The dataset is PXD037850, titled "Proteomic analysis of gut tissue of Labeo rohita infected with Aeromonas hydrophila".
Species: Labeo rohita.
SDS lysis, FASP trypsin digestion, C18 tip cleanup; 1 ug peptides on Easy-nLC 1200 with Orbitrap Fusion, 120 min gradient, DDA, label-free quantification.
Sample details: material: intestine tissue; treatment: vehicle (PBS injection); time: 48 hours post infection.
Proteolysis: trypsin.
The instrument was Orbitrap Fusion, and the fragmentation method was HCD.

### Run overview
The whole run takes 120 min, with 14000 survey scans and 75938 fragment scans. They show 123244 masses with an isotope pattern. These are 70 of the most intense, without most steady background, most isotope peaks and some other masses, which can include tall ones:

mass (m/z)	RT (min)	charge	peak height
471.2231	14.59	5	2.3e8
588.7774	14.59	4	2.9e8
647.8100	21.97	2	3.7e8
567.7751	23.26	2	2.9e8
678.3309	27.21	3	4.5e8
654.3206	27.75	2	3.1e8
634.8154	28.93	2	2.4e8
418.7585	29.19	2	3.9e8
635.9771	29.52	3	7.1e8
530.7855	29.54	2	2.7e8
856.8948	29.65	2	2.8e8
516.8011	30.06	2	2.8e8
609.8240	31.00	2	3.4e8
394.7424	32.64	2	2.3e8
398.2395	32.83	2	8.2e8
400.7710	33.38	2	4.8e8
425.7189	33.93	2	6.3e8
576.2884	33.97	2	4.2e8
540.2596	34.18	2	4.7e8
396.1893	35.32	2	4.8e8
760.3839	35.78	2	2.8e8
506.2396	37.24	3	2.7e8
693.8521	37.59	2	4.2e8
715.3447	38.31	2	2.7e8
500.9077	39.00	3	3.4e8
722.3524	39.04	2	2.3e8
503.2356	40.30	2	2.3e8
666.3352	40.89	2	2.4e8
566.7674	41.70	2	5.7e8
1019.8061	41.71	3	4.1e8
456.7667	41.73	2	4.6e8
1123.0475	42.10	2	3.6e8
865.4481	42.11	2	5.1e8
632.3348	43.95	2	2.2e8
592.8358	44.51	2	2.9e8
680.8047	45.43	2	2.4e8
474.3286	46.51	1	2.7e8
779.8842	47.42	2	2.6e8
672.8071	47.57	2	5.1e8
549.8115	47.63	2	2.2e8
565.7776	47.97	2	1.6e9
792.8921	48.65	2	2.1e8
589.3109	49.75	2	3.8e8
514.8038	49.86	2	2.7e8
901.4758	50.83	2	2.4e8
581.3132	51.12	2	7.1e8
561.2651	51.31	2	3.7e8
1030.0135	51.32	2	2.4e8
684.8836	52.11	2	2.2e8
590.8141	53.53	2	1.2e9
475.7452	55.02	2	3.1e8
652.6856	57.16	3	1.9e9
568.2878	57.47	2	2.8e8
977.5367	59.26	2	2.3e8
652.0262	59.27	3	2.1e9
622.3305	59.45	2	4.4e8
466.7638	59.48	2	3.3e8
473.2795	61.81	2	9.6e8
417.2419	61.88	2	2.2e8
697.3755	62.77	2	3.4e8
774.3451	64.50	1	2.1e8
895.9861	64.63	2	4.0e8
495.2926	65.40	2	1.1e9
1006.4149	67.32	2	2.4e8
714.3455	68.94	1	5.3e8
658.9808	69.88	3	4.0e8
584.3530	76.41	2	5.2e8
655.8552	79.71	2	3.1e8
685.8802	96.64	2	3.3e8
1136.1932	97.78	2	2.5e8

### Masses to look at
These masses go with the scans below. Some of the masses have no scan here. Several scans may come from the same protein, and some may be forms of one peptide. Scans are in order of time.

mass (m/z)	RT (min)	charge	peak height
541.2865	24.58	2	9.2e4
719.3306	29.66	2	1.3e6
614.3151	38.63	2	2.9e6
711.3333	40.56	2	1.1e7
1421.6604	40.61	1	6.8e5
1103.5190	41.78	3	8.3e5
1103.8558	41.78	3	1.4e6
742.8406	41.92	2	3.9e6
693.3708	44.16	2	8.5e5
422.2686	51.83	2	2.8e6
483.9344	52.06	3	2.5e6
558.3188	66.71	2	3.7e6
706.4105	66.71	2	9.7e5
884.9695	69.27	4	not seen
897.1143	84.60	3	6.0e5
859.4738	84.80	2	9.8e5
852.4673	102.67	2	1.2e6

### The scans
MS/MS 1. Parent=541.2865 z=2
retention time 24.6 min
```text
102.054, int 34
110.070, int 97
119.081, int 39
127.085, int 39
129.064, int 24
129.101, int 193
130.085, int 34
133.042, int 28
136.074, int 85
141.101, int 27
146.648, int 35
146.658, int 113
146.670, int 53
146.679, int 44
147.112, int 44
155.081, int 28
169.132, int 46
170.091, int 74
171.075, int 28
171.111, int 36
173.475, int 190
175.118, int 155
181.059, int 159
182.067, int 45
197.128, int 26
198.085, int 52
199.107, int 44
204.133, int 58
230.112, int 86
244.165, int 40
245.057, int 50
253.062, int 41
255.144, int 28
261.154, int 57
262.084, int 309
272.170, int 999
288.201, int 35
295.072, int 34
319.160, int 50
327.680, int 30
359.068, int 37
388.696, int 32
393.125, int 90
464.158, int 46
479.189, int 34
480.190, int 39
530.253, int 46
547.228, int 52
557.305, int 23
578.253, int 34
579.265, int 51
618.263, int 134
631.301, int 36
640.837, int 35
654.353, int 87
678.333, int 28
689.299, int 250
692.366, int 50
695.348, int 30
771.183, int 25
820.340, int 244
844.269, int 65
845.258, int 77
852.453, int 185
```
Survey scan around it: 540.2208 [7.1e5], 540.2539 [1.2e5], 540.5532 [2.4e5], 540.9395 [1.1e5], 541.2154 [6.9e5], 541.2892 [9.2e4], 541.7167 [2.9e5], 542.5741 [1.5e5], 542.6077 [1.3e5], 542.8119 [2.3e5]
Matched peaks: 175.118 is y1+, 272.170 is y2+, 557.305 is y5+, 654.353 is y6+, 327.680 is y6++, 852.453 is y8+, 230.112 is b2+, 255.144 is y2-NH3+
Best hit: TQPTPTPSPR - almost certain, 98%
Protein: Extended synaptotagmin-2 (H4Q32_004402, A0ABQ8MY89)
Probably mixed in: NM[Oxidation]MAAC[Carbamidomethyl]DPR (2+), giving 262.084 is b2+, 393.125 is b3+, 464.158 is b4+, 547.228 is y4+, 618.263 is y5+, 689.299 is y6+, 820.340 is y7+

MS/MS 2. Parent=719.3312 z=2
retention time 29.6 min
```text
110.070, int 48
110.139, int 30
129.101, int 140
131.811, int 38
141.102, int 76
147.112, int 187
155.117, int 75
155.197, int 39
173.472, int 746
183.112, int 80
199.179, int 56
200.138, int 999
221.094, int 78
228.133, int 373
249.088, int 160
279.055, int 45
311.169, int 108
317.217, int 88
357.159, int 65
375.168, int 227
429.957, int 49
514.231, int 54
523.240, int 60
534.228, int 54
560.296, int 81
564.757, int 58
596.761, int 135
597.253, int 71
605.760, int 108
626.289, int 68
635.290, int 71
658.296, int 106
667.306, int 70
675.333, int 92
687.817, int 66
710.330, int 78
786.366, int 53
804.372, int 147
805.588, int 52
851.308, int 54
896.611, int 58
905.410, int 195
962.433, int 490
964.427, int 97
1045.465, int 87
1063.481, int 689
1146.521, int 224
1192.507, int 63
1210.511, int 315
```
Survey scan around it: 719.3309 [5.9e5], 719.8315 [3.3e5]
Matched peaks: 147.112 is y1+, 317.217 is y3+, 560.296 is y5+, 675.333 is y6+, 804.372 is y7+, 905.410 is y8+, 962.433 is y9+, 1063.481 is y10+, 1210.511 is y11+, 605.760 is y11++, 228.133 is b2+, 375.168 is b3+, 129.101 is y1-H2O+, 658.296 is y6-NH3+, 786.366 is y7-H2O+, 1045.465 is y10-H2O+, 523.240 is y10-H2O++, 1146.521 is y11-CH4SO+, 1192.507 is y11-H2O+, 596.761 is y11-H2O++, 597.253 is y11-NH3++, 311.169 is b3-CH4SO+, 357.159 is b3-H2O+, 200.138 is a2+, 710.330 is precursor-H2O++, 221.094 is internal M[Oxidation]T-CO, 249.088 is internal M[Oxidation]T
Best hit: NIM[Oxidation]TGTEDNEAVK - almost certain, 99%
Protein: Protein S100-A11 (H4Q32_006444, A0ABQ8LTV8)

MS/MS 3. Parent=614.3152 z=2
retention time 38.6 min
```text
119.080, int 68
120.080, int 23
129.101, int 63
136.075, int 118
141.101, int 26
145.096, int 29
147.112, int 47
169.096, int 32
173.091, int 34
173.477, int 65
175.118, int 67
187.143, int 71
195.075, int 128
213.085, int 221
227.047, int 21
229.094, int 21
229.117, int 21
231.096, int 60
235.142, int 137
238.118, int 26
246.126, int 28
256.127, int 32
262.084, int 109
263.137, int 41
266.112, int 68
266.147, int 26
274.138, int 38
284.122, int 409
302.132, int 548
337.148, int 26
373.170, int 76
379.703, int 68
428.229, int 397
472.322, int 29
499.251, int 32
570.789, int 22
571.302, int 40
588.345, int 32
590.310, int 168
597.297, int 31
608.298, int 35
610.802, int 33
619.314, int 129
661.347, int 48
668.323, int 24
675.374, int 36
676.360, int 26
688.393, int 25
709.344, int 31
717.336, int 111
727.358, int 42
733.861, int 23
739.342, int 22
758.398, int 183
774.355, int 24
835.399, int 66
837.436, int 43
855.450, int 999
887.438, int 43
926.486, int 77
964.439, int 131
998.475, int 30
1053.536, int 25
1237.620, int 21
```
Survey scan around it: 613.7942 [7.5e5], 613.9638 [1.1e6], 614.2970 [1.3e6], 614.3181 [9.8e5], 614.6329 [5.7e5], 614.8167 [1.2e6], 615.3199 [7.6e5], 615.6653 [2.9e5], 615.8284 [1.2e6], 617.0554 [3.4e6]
Matched peaks: 147.112 is y1+, 590.310 is y6+, 661.347 is y7+, 758.398 is y8+, 379.703 is y8++, 855.450 is y9+, 428.229 is y9++, 926.486 is y10+, 231.096 is b2+, 302.132 is b3+, 373.170 is b4+, 129.101 is y1-H2O+, 837.436 is y9-H2O+, 213.085 is b2-H2O+, 284.122 is b3-H2O+, 274.138 is a3+, 141.101 is internal AP-CO, 145.096 is internal TA-CO, 169.096 is internal AP, 173.091 is internal TA, 238.118 is internal APS-H2O, 256.127 is internal APS, 266.147 is internal APP
Best hit: [Acetyl]-STAAPPAPSSATK - almost certain, 99%
Protein: Histone H1 (ROHU_026262, A0A498MHP3)

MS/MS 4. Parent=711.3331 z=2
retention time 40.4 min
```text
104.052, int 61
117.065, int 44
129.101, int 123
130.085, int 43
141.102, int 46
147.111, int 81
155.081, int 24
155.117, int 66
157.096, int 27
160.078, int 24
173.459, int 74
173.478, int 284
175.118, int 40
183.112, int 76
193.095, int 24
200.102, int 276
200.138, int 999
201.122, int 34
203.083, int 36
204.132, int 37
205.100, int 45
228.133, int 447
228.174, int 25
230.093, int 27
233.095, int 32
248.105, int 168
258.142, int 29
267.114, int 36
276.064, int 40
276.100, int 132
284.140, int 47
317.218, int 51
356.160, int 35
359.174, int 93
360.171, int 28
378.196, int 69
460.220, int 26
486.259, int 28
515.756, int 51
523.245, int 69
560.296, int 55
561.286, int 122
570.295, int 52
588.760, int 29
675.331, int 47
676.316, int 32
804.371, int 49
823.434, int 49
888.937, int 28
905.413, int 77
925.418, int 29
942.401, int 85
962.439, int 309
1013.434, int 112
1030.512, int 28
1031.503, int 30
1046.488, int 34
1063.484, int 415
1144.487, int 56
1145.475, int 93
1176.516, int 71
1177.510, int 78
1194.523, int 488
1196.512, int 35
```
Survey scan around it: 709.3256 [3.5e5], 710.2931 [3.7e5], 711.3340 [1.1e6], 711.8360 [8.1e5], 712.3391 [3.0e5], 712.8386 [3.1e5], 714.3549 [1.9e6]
Against scan 2, this peptide measures about 16.00 Da lighter. Shared peaks include scan 2's y1+, y3+, y5+, y6+, y7+, y8+, y9+ and y10+. Shifted by that mass: scan 2's b3+ to 359.174, y11+ to 1194.523.
Matched peaks: 147.111 is y1+, 317.218 is y3+, 560.296 is y5+, 675.331 is y6+, 804.371 is y7+, 905.413 is y8+, 962.439 is y9+, 1063.484 is y10+, 1194.523 is y11+, 228.133 is b2+, 359.174 is b3+, 460.220 is b4+, 129.101 is y1-H2O+, 130.085 is y1-NH3+, 523.245 is y10-H2O++, 1176.516 is y11-H2O+, 1177.510 is y11-NH3+, 588.760 is y11-H2O++, 200.138 is a2+, 205.100 is internal MT-CO, 233.095 is internal MT, 104.052 is imm(M)
Best hit: NIMTGTEDNEAVK - almost certain, 99%
Protein: Protein S100-A11 (H4Q32_006444, A0ABQ8LTV8)

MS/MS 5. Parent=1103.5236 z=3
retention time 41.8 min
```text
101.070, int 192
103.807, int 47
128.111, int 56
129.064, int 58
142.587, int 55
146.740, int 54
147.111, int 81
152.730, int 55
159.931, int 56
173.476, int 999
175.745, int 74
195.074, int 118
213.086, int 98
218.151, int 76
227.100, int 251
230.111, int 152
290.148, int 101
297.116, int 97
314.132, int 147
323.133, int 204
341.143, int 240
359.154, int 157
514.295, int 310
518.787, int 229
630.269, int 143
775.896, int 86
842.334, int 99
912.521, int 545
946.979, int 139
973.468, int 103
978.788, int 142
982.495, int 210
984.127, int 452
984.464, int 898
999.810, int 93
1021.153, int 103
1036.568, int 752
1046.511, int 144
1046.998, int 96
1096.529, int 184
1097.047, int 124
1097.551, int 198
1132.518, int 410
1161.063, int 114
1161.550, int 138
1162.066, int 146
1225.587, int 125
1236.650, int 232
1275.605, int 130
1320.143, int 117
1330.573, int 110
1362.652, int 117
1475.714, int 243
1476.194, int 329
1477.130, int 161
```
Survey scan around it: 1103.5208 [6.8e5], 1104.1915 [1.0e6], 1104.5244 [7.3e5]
Matched peaks: 147.111 is y1+, 218.151 is y2+, 514.295 is y5+, 1036.568 is y10+, 518.787 is y10++, 1236.650 is y12+, 1096.529 is y22++, 1161.063 is y23++, 1275.605 is y25++, 1362.652 is y27++, 1475.714 is y29++, 984.127 is y29+++, 359.154 is b3+, 973.468 is y20-NH3++, 213.086 is b2-H2O+, 341.143 is b3-H2O+, 842.334 is b8-H2O+, 314.132 is internal PES, 630.269 is internal PESSTQ, 101.070 is imm(Q), 984.464 is y29+++ M+1
Best hit: ETQPESSTQETQAEAAANAQAEPPKAEPQAAK - highly likely, 90%
Protein: Protein S100-A11 (H4Q32_006444, A0ABQ8LTV8)

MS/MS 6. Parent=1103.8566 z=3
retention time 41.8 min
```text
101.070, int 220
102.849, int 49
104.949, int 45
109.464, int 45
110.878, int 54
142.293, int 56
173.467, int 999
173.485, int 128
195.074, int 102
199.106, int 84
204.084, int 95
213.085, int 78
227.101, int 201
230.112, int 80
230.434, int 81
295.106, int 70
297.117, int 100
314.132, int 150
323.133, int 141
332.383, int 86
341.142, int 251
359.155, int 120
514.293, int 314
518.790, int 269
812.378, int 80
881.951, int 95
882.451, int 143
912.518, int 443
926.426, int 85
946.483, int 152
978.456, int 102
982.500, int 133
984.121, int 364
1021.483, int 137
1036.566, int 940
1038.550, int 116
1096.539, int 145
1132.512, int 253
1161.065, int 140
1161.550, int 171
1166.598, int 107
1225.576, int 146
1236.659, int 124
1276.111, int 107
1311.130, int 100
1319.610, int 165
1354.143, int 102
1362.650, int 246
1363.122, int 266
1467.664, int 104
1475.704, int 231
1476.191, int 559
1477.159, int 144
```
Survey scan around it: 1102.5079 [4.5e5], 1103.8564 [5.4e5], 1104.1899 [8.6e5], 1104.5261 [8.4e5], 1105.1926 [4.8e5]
Matched peaks: 514.293 is y5+, 1036.566 is y10+, 518.790 is y10++, 1236.659 is y12+, 881.951 is y18++, 946.483 is y19++, 1096.539 is y22++, 1161.065 is y23++, 1362.650 is y27++, 1475.704 is y29++, 359.155 is b3+, 1354.143 is y27-NH3++, 213.085 is b2-H2O+, 341.142 is b3-H2O+, 314.132 is internal PES, 101.070 is imm(Q), 882.451 is y18++ M+1
Best hit: ETQPESSTQETQAEAAANAQAEPPKAEPQAAK selected as M+1 - more likely than not, 75%; or ETQPESSTQ[Deamidated]ETQAEAAANAQAEPPKAEPQAAK - less likely, 10%
Protein: Protein S100-A11 (H4Q32_006444, A0ABQ8LTV8)

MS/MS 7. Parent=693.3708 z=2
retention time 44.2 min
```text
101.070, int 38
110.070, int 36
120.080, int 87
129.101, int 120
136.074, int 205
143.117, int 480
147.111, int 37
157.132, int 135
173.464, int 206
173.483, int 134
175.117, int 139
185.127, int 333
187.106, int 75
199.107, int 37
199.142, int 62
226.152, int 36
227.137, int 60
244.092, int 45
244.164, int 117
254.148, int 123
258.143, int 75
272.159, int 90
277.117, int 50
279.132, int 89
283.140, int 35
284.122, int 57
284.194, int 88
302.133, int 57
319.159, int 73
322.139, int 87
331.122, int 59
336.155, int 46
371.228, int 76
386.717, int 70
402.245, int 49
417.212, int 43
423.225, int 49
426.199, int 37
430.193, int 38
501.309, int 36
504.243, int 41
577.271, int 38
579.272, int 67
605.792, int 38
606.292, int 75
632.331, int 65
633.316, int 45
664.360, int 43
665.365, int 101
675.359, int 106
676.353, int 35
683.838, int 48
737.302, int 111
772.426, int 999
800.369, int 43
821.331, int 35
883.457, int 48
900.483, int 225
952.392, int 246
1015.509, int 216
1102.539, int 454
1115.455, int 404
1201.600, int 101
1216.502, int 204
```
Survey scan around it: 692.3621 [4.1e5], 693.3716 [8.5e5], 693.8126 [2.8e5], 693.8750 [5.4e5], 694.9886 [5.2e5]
Matched peaks: 175.117 is y1+, 402.245 is y3+, 501.309 is y4+, 772.426 is y7+, 386.717 is y7++, 900.483 is y8+, 1015.509 is y9+, 1102.539 is y10+, 1201.600 is y11+, 185.127 is b2+, 284.194 is b3+, 371.228 is b4+, 883.457 is y8-NH3+, 157.132 is a2+, 258.143 is internal AVS, 284.122 is internal VSD-H2O, 302.133 is internal VSD, 331.122 is internal SDQ, 101.070 is imm(Q)
Best hit: LAVSDQPSSVQVR - almost certain, 99%
Protein: Extended synaptotagmin-2 (H4Q32_004402, A0ABQ8MY89)

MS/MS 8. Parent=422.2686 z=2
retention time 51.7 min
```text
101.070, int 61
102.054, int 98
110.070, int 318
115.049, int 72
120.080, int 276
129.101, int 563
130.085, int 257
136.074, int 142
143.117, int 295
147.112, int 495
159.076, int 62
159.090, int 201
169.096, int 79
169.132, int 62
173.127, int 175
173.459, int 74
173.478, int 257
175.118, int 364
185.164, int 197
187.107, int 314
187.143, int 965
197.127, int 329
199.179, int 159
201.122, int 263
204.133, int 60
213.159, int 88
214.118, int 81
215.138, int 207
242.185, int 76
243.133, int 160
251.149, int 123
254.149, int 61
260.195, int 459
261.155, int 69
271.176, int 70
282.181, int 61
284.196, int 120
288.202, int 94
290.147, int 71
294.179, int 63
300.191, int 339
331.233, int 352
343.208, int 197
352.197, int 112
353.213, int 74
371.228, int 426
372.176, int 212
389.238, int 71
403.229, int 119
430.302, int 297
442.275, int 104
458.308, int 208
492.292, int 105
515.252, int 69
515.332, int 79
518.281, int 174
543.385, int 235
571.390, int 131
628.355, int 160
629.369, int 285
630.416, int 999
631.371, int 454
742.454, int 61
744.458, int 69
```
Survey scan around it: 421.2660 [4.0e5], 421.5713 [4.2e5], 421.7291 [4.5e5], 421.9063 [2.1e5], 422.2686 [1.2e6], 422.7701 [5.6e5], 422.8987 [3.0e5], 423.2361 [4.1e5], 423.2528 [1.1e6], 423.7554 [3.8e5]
Matched peaks: 147.112 is y1+, 260.195 is y2+, 331.233 is y3+, 430.302 is y4+, 543.385 is y5+, 630.416 is y6+, 115.049 is b2+, 214.118 is b3+, 129.101 is y1-H2O+, 130.085 is y1-NH3+, 242.185 is y2-H2O+, 282.181 is internal VSL-H2O, 284.196 is internal LVA, 300.191 is internal VSL, 371.228 is internal SLVA
Best hit: GGVSLVALK - almost certain, 99%
Protein: Histone H1 (ROHU_026262, A0A498MHP3)

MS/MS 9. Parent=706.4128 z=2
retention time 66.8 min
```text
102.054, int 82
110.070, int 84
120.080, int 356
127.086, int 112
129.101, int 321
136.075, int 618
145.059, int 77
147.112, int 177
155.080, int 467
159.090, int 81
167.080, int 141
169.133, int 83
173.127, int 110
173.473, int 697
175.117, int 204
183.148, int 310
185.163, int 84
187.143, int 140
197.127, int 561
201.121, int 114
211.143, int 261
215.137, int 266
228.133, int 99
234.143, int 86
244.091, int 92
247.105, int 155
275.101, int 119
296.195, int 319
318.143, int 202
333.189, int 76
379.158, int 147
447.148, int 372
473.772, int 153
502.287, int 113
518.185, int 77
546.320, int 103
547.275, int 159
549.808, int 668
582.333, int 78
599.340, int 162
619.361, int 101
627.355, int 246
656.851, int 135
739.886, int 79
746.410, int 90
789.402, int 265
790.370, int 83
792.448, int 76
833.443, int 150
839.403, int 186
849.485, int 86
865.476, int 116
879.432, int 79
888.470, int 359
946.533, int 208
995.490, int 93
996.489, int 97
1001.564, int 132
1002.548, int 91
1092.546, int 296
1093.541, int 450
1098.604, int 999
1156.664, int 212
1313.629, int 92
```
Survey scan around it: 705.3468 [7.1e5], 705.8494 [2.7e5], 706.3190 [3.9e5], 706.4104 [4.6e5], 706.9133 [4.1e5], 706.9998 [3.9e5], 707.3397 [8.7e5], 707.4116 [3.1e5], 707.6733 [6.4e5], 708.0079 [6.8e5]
Matched peaks: 147.112 is y1+, 234.143 is y2+, 546.320 is y5+, 789.402 is y7+, 888.470 is y8+, 1001.564 is y9+, 1098.604 is y10+, 549.808 is y10++, 599.340 is y11++, 215.137 is b2+, 129.101 is y1-H2O+, 197.127 is b2-H2O+, 296.195 is b3-H2O+, 187.143 is a2+, 102.054 is imm(E)
Best hit: ITVPLVNEAQISK - almost certain, 99%
Protein: Extended synaptotagmin-2 (H4Q32_004402, A0ABQ8MY89)

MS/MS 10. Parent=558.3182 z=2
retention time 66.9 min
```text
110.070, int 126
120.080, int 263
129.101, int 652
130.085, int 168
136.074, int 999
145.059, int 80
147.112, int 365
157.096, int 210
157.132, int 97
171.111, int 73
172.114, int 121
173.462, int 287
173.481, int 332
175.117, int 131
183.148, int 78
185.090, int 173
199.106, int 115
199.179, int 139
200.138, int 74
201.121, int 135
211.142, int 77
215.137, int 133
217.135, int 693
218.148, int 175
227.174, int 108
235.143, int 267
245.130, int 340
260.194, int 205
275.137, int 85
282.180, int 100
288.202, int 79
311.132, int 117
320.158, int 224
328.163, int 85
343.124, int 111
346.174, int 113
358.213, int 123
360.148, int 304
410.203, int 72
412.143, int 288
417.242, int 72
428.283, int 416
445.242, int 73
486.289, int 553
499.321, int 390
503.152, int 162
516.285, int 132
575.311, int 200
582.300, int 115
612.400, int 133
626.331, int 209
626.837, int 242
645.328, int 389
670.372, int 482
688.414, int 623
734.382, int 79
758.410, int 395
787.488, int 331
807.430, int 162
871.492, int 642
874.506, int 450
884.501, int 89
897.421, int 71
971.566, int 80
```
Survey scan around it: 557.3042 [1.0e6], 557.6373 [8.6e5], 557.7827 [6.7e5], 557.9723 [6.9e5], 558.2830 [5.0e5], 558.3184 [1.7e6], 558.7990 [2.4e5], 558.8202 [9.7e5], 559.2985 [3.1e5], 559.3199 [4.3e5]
Matched peaks: 147.112 is y1+, 260.194 is y2+, 688.414 is y6+, 787.488 is y7+, 874.506 is y8+, 971.566 is y9+, 486.289 is y9++, 145.059 is b2+, 129.101 is y1-H2O+, 130.085 is y1-NH3+, 311.132 is b4-H2O+, 410.203 is b5-H2O+
Best hit: SGPSVSDLILK - almost certain, 99%
Protein: Histone H1 (ROHU_026262, A0A498MHP3)

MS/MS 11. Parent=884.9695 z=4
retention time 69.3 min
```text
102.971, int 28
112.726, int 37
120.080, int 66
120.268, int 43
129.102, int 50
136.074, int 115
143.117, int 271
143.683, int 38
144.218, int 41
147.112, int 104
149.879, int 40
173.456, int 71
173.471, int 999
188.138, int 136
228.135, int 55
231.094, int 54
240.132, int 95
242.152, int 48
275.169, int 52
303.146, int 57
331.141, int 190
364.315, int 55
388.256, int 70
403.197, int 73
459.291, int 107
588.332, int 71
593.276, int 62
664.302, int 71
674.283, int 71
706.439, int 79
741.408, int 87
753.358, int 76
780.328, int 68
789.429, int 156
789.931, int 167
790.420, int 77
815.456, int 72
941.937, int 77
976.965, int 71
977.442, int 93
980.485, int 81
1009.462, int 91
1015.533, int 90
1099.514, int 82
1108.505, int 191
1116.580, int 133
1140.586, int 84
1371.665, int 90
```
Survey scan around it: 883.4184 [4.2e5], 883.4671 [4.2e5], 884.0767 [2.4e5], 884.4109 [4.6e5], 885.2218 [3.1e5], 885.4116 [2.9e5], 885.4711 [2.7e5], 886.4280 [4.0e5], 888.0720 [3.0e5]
Matched peaks: 147.112 is y1+, 275.169 is y2+, 388.256 is y3+, 459.291 is y4+, 588.332 is y5+, 815.456 is y7+, 1015.533 is y9+, 1116.580 is y10+, 980.485 is y19++, 789.429 is b15++, 129.102 is y1-H2O+, 789.931 is b15++ M+1
Best hit: KRPEPIVITGTGEAQPTSTSIDAATEANLEALQK - highly likely, 90%
Protein: Dual specificity mitogen-activated protein kinase kinase 2 (ROHU_015721, A0A498NNG8)

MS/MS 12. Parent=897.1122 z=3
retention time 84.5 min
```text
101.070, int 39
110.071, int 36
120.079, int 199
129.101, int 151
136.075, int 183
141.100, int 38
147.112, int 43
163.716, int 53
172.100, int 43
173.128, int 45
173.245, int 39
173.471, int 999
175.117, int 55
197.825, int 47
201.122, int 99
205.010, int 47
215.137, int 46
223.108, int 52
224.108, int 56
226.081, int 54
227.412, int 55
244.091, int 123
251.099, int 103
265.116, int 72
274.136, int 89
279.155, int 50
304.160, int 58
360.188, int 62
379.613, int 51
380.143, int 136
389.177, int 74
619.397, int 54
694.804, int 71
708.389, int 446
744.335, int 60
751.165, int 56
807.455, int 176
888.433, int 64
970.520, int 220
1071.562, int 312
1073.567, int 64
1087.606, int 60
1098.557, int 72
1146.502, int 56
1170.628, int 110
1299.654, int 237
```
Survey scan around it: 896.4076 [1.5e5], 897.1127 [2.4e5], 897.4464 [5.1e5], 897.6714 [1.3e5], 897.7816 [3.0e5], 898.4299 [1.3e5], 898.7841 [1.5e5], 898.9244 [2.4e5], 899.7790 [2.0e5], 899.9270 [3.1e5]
Matched peaks: 147.112 is y1+, 708.389 is y6+, 807.455 is y7+, 970.520 is y8+, 1071.562 is y9+, 1170.628 is y10+, 244.091 is b2+, 129.101 is y1-H2O+, 226.081 is b2-H2O+, 694.804 is b12-H2O++, 360.188 is internal YVP, 136.075 is imm(Y)
Best hit: NEDEDSPNKLYTLVTYVPVTTYK - highly likely, 90%
Protein: Large ribosomal subunit protein eL31 (ROHU_026913, A0A498MC52)

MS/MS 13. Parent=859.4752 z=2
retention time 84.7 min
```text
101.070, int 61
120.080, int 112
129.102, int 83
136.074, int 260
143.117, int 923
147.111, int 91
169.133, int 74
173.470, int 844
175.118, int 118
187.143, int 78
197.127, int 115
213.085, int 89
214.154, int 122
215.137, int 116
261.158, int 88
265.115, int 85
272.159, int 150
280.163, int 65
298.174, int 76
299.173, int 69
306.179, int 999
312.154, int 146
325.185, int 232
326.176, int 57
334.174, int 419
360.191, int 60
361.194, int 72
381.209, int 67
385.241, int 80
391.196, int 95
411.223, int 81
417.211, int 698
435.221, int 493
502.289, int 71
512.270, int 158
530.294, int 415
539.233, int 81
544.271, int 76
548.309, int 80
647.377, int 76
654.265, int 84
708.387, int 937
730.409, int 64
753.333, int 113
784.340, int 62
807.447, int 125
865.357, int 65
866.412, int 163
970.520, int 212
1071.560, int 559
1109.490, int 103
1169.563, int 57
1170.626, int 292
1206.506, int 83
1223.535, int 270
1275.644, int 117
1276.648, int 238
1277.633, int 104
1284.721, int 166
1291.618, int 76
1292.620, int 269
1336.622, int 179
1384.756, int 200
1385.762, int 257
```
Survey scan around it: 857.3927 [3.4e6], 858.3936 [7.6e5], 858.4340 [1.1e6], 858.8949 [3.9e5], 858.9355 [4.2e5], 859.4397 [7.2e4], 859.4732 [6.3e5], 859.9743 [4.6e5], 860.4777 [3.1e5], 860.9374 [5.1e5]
Against scan 12, this peptide measures about 971.38 Da lighter. Shared peaks include that scan's y1+, y6+, y7+, y8+, y9+ and y10+.
Matched peaks: 147.111 is y1+, 411.223 is y3+, 512.270 is y4+, 708.387 is y6+, 807.447 is y7+, 970.520 is y8+, 1071.560 is y9+, 1170.626 is y10+, 1384.756 is y12+, 334.174 is b2+, 435.221 is b3+, 548.309 is b4+, 647.377 is b5+, 129.102 is y1-H2O+, 417.211 is b3-H2O+, 530.294 is b4-H2O+, 730.409 is b6-H2O+, 143.117 is a1+, 306.179 is a2+, 169.133 is internal VP-CO, 187.143 is internal TL-CO, 197.127 is internal VP, 215.137 is internal TL, 265.115 is internal YT, 280.163 is internal PVT-H2O, 298.174 is internal PVT, 360.191 is internal YVP, 136.074 is imm(Y), 1385.762 is y12+ M+1
Best hit: [Carbamidomethyl]-LYTLVTYVPVTTYK - more likely than not, 70%
Protein: Large ribosomal subunit protein eL31 (ROHU_026913, A0A498MC52), if the peptide is right

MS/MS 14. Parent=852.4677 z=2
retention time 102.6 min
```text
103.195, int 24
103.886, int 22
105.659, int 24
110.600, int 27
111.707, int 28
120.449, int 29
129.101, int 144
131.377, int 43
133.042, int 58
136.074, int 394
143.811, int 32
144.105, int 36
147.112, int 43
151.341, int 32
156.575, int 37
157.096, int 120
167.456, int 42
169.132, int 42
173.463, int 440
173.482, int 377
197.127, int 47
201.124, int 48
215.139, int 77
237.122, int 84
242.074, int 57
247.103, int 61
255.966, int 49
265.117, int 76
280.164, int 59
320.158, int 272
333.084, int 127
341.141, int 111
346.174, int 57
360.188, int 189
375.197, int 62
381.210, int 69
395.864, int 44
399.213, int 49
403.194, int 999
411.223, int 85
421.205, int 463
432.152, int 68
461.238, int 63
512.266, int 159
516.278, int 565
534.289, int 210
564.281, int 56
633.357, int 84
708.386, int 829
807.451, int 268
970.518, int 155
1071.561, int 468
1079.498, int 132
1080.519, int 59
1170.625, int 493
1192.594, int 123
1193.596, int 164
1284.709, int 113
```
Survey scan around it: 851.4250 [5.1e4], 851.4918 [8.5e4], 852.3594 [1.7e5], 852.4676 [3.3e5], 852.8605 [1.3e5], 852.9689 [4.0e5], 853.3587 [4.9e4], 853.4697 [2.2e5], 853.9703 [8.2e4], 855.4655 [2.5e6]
Compared with scan 12, the neutral mass is about 985.39 Da lighter. Recurring here: that scan's y1+, y6+, y7+, y8+, y9+ and y10+.
Matched peaks: 147.112 is y1+, 411.223 is y3+, 512.266 is y4+, 708.386 is y6+, 807.451 is y7+, 970.518 is y8+, 1071.561 is y9+, 1170.625 is y10+, 157.096 is b1+, 320.158 is b2+, 421.205 is b3+, 534.289 is b4+, 633.357 is b5+, 403.194 is b3-H2O+, 516.278 is b4-H2O+, 129.101 is a1+, 169.132 is internal VP-CO, 197.127 is internal VP, 215.139 is internal TL, 237.122 is internal YT-CO, 247.103 is internal YT-H2O, 265.117 is internal YT, 360.188 is internal YVP, 461.238 is internal TYVP, 136.074 is imm(Y)
Best hit: [Carbamyl]-LYTLVTYVPVTTYK - highly likely, 90%
Protein: Large ribosomal subunit protein eL31 (ROHU_026913, A0A498MC52)

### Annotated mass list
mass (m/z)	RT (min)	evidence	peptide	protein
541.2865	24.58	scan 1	TQPTPTPSPR	Extended synaptotagmin-2 (A0ABQ8MY89)
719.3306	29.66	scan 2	NIM[Oxidation]TGTEDNEAVK	Protein S100-A11 (A0ABQ8LTV8)
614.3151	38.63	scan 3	[Acetyl]-STAAPPAPSSATK	Histone H1 (A0A498MHP3)
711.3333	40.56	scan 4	NIMTGTEDNEAVK	Protein S100-A11 (A0ABQ8LTV8)
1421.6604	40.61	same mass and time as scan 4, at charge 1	NIMTGTEDNEAVK	Protein S100-A11 (A0ABQ8LTV8)
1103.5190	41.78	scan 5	ETQPESSTQETQAEAAANAQAEPPKAEPQAAK	Protein S100-A11 (A0ABQ8LTV8)
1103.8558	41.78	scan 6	ETQPESSTQETQAEAAANAQAEPPKAEPQAAK selected as M+1 (uncertain)	Protein S100-A11 (A0ABQ8LTV8)
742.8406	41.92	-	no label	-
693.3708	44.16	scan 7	LAVSDQPSSVQVR	Extended synaptotagmin-2 (A0ABQ8MY89)
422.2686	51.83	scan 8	GGVSLVALK	Histone H1 (A0A498MHP3)
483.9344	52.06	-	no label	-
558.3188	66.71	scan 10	SGPSVSDLILK	Histone H1 (A0A498MHP3)
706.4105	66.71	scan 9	ITVPLVNEAQISK	Extended synaptotagmin-2 (A0ABQ8MY89)
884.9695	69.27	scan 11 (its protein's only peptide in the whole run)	KRPEPIVITGTGEAQPTSTSIDAATEANLEALQK	Dual specificity mitogen-activated protein kinase kinase 2 (A0A498NNG8) (rests on one peptide)
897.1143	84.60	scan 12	NEDEDSPNKLYTLVTYVPVTTYK	Large ribosomal subunit protein eL31 (A0A498MC52)
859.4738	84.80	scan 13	[Carbamidomethyl]-LYTLVTYVPVTTYK (uncertain)	Large ribosomal subunit protein eL31 (A0A498MC52), if the peptide is right
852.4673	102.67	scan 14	[Carbamyl]-LYTLVTYVPVTTYK	Large ribosomal subunit protein eL31 (A0A498MC52)

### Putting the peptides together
- Scans 1, 7 and 9: 3 peptides of Extended synaptotagmin-2 (H4Q32_004402, A0ABQ8MY89). These scans cover residues 305-317, 660-672 and 707-716 of its 901 residues.
- Scans 2, 4, 5 and 6: 2 peptides of Protein S100-A11 (H4Q32_006444, A0ABQ8LTV8). These scans cover residues 191-203 and 242-273 of its 324 residues.
- Scans 3, 8 and 10: 3 peptides of Histone H1 (ROHU_026262, A0A498MHP3). These scans cover residues 2-14, 25-35 and 44-52 of its 178 residues.
- Scans 12 and 14: 2 peptides of Large ribosomal subunit protein eL31 (ROHU_026913, A0A498MC52). These scans cover residues 91-113 of its 123 residues. Scan 13 may belong here too.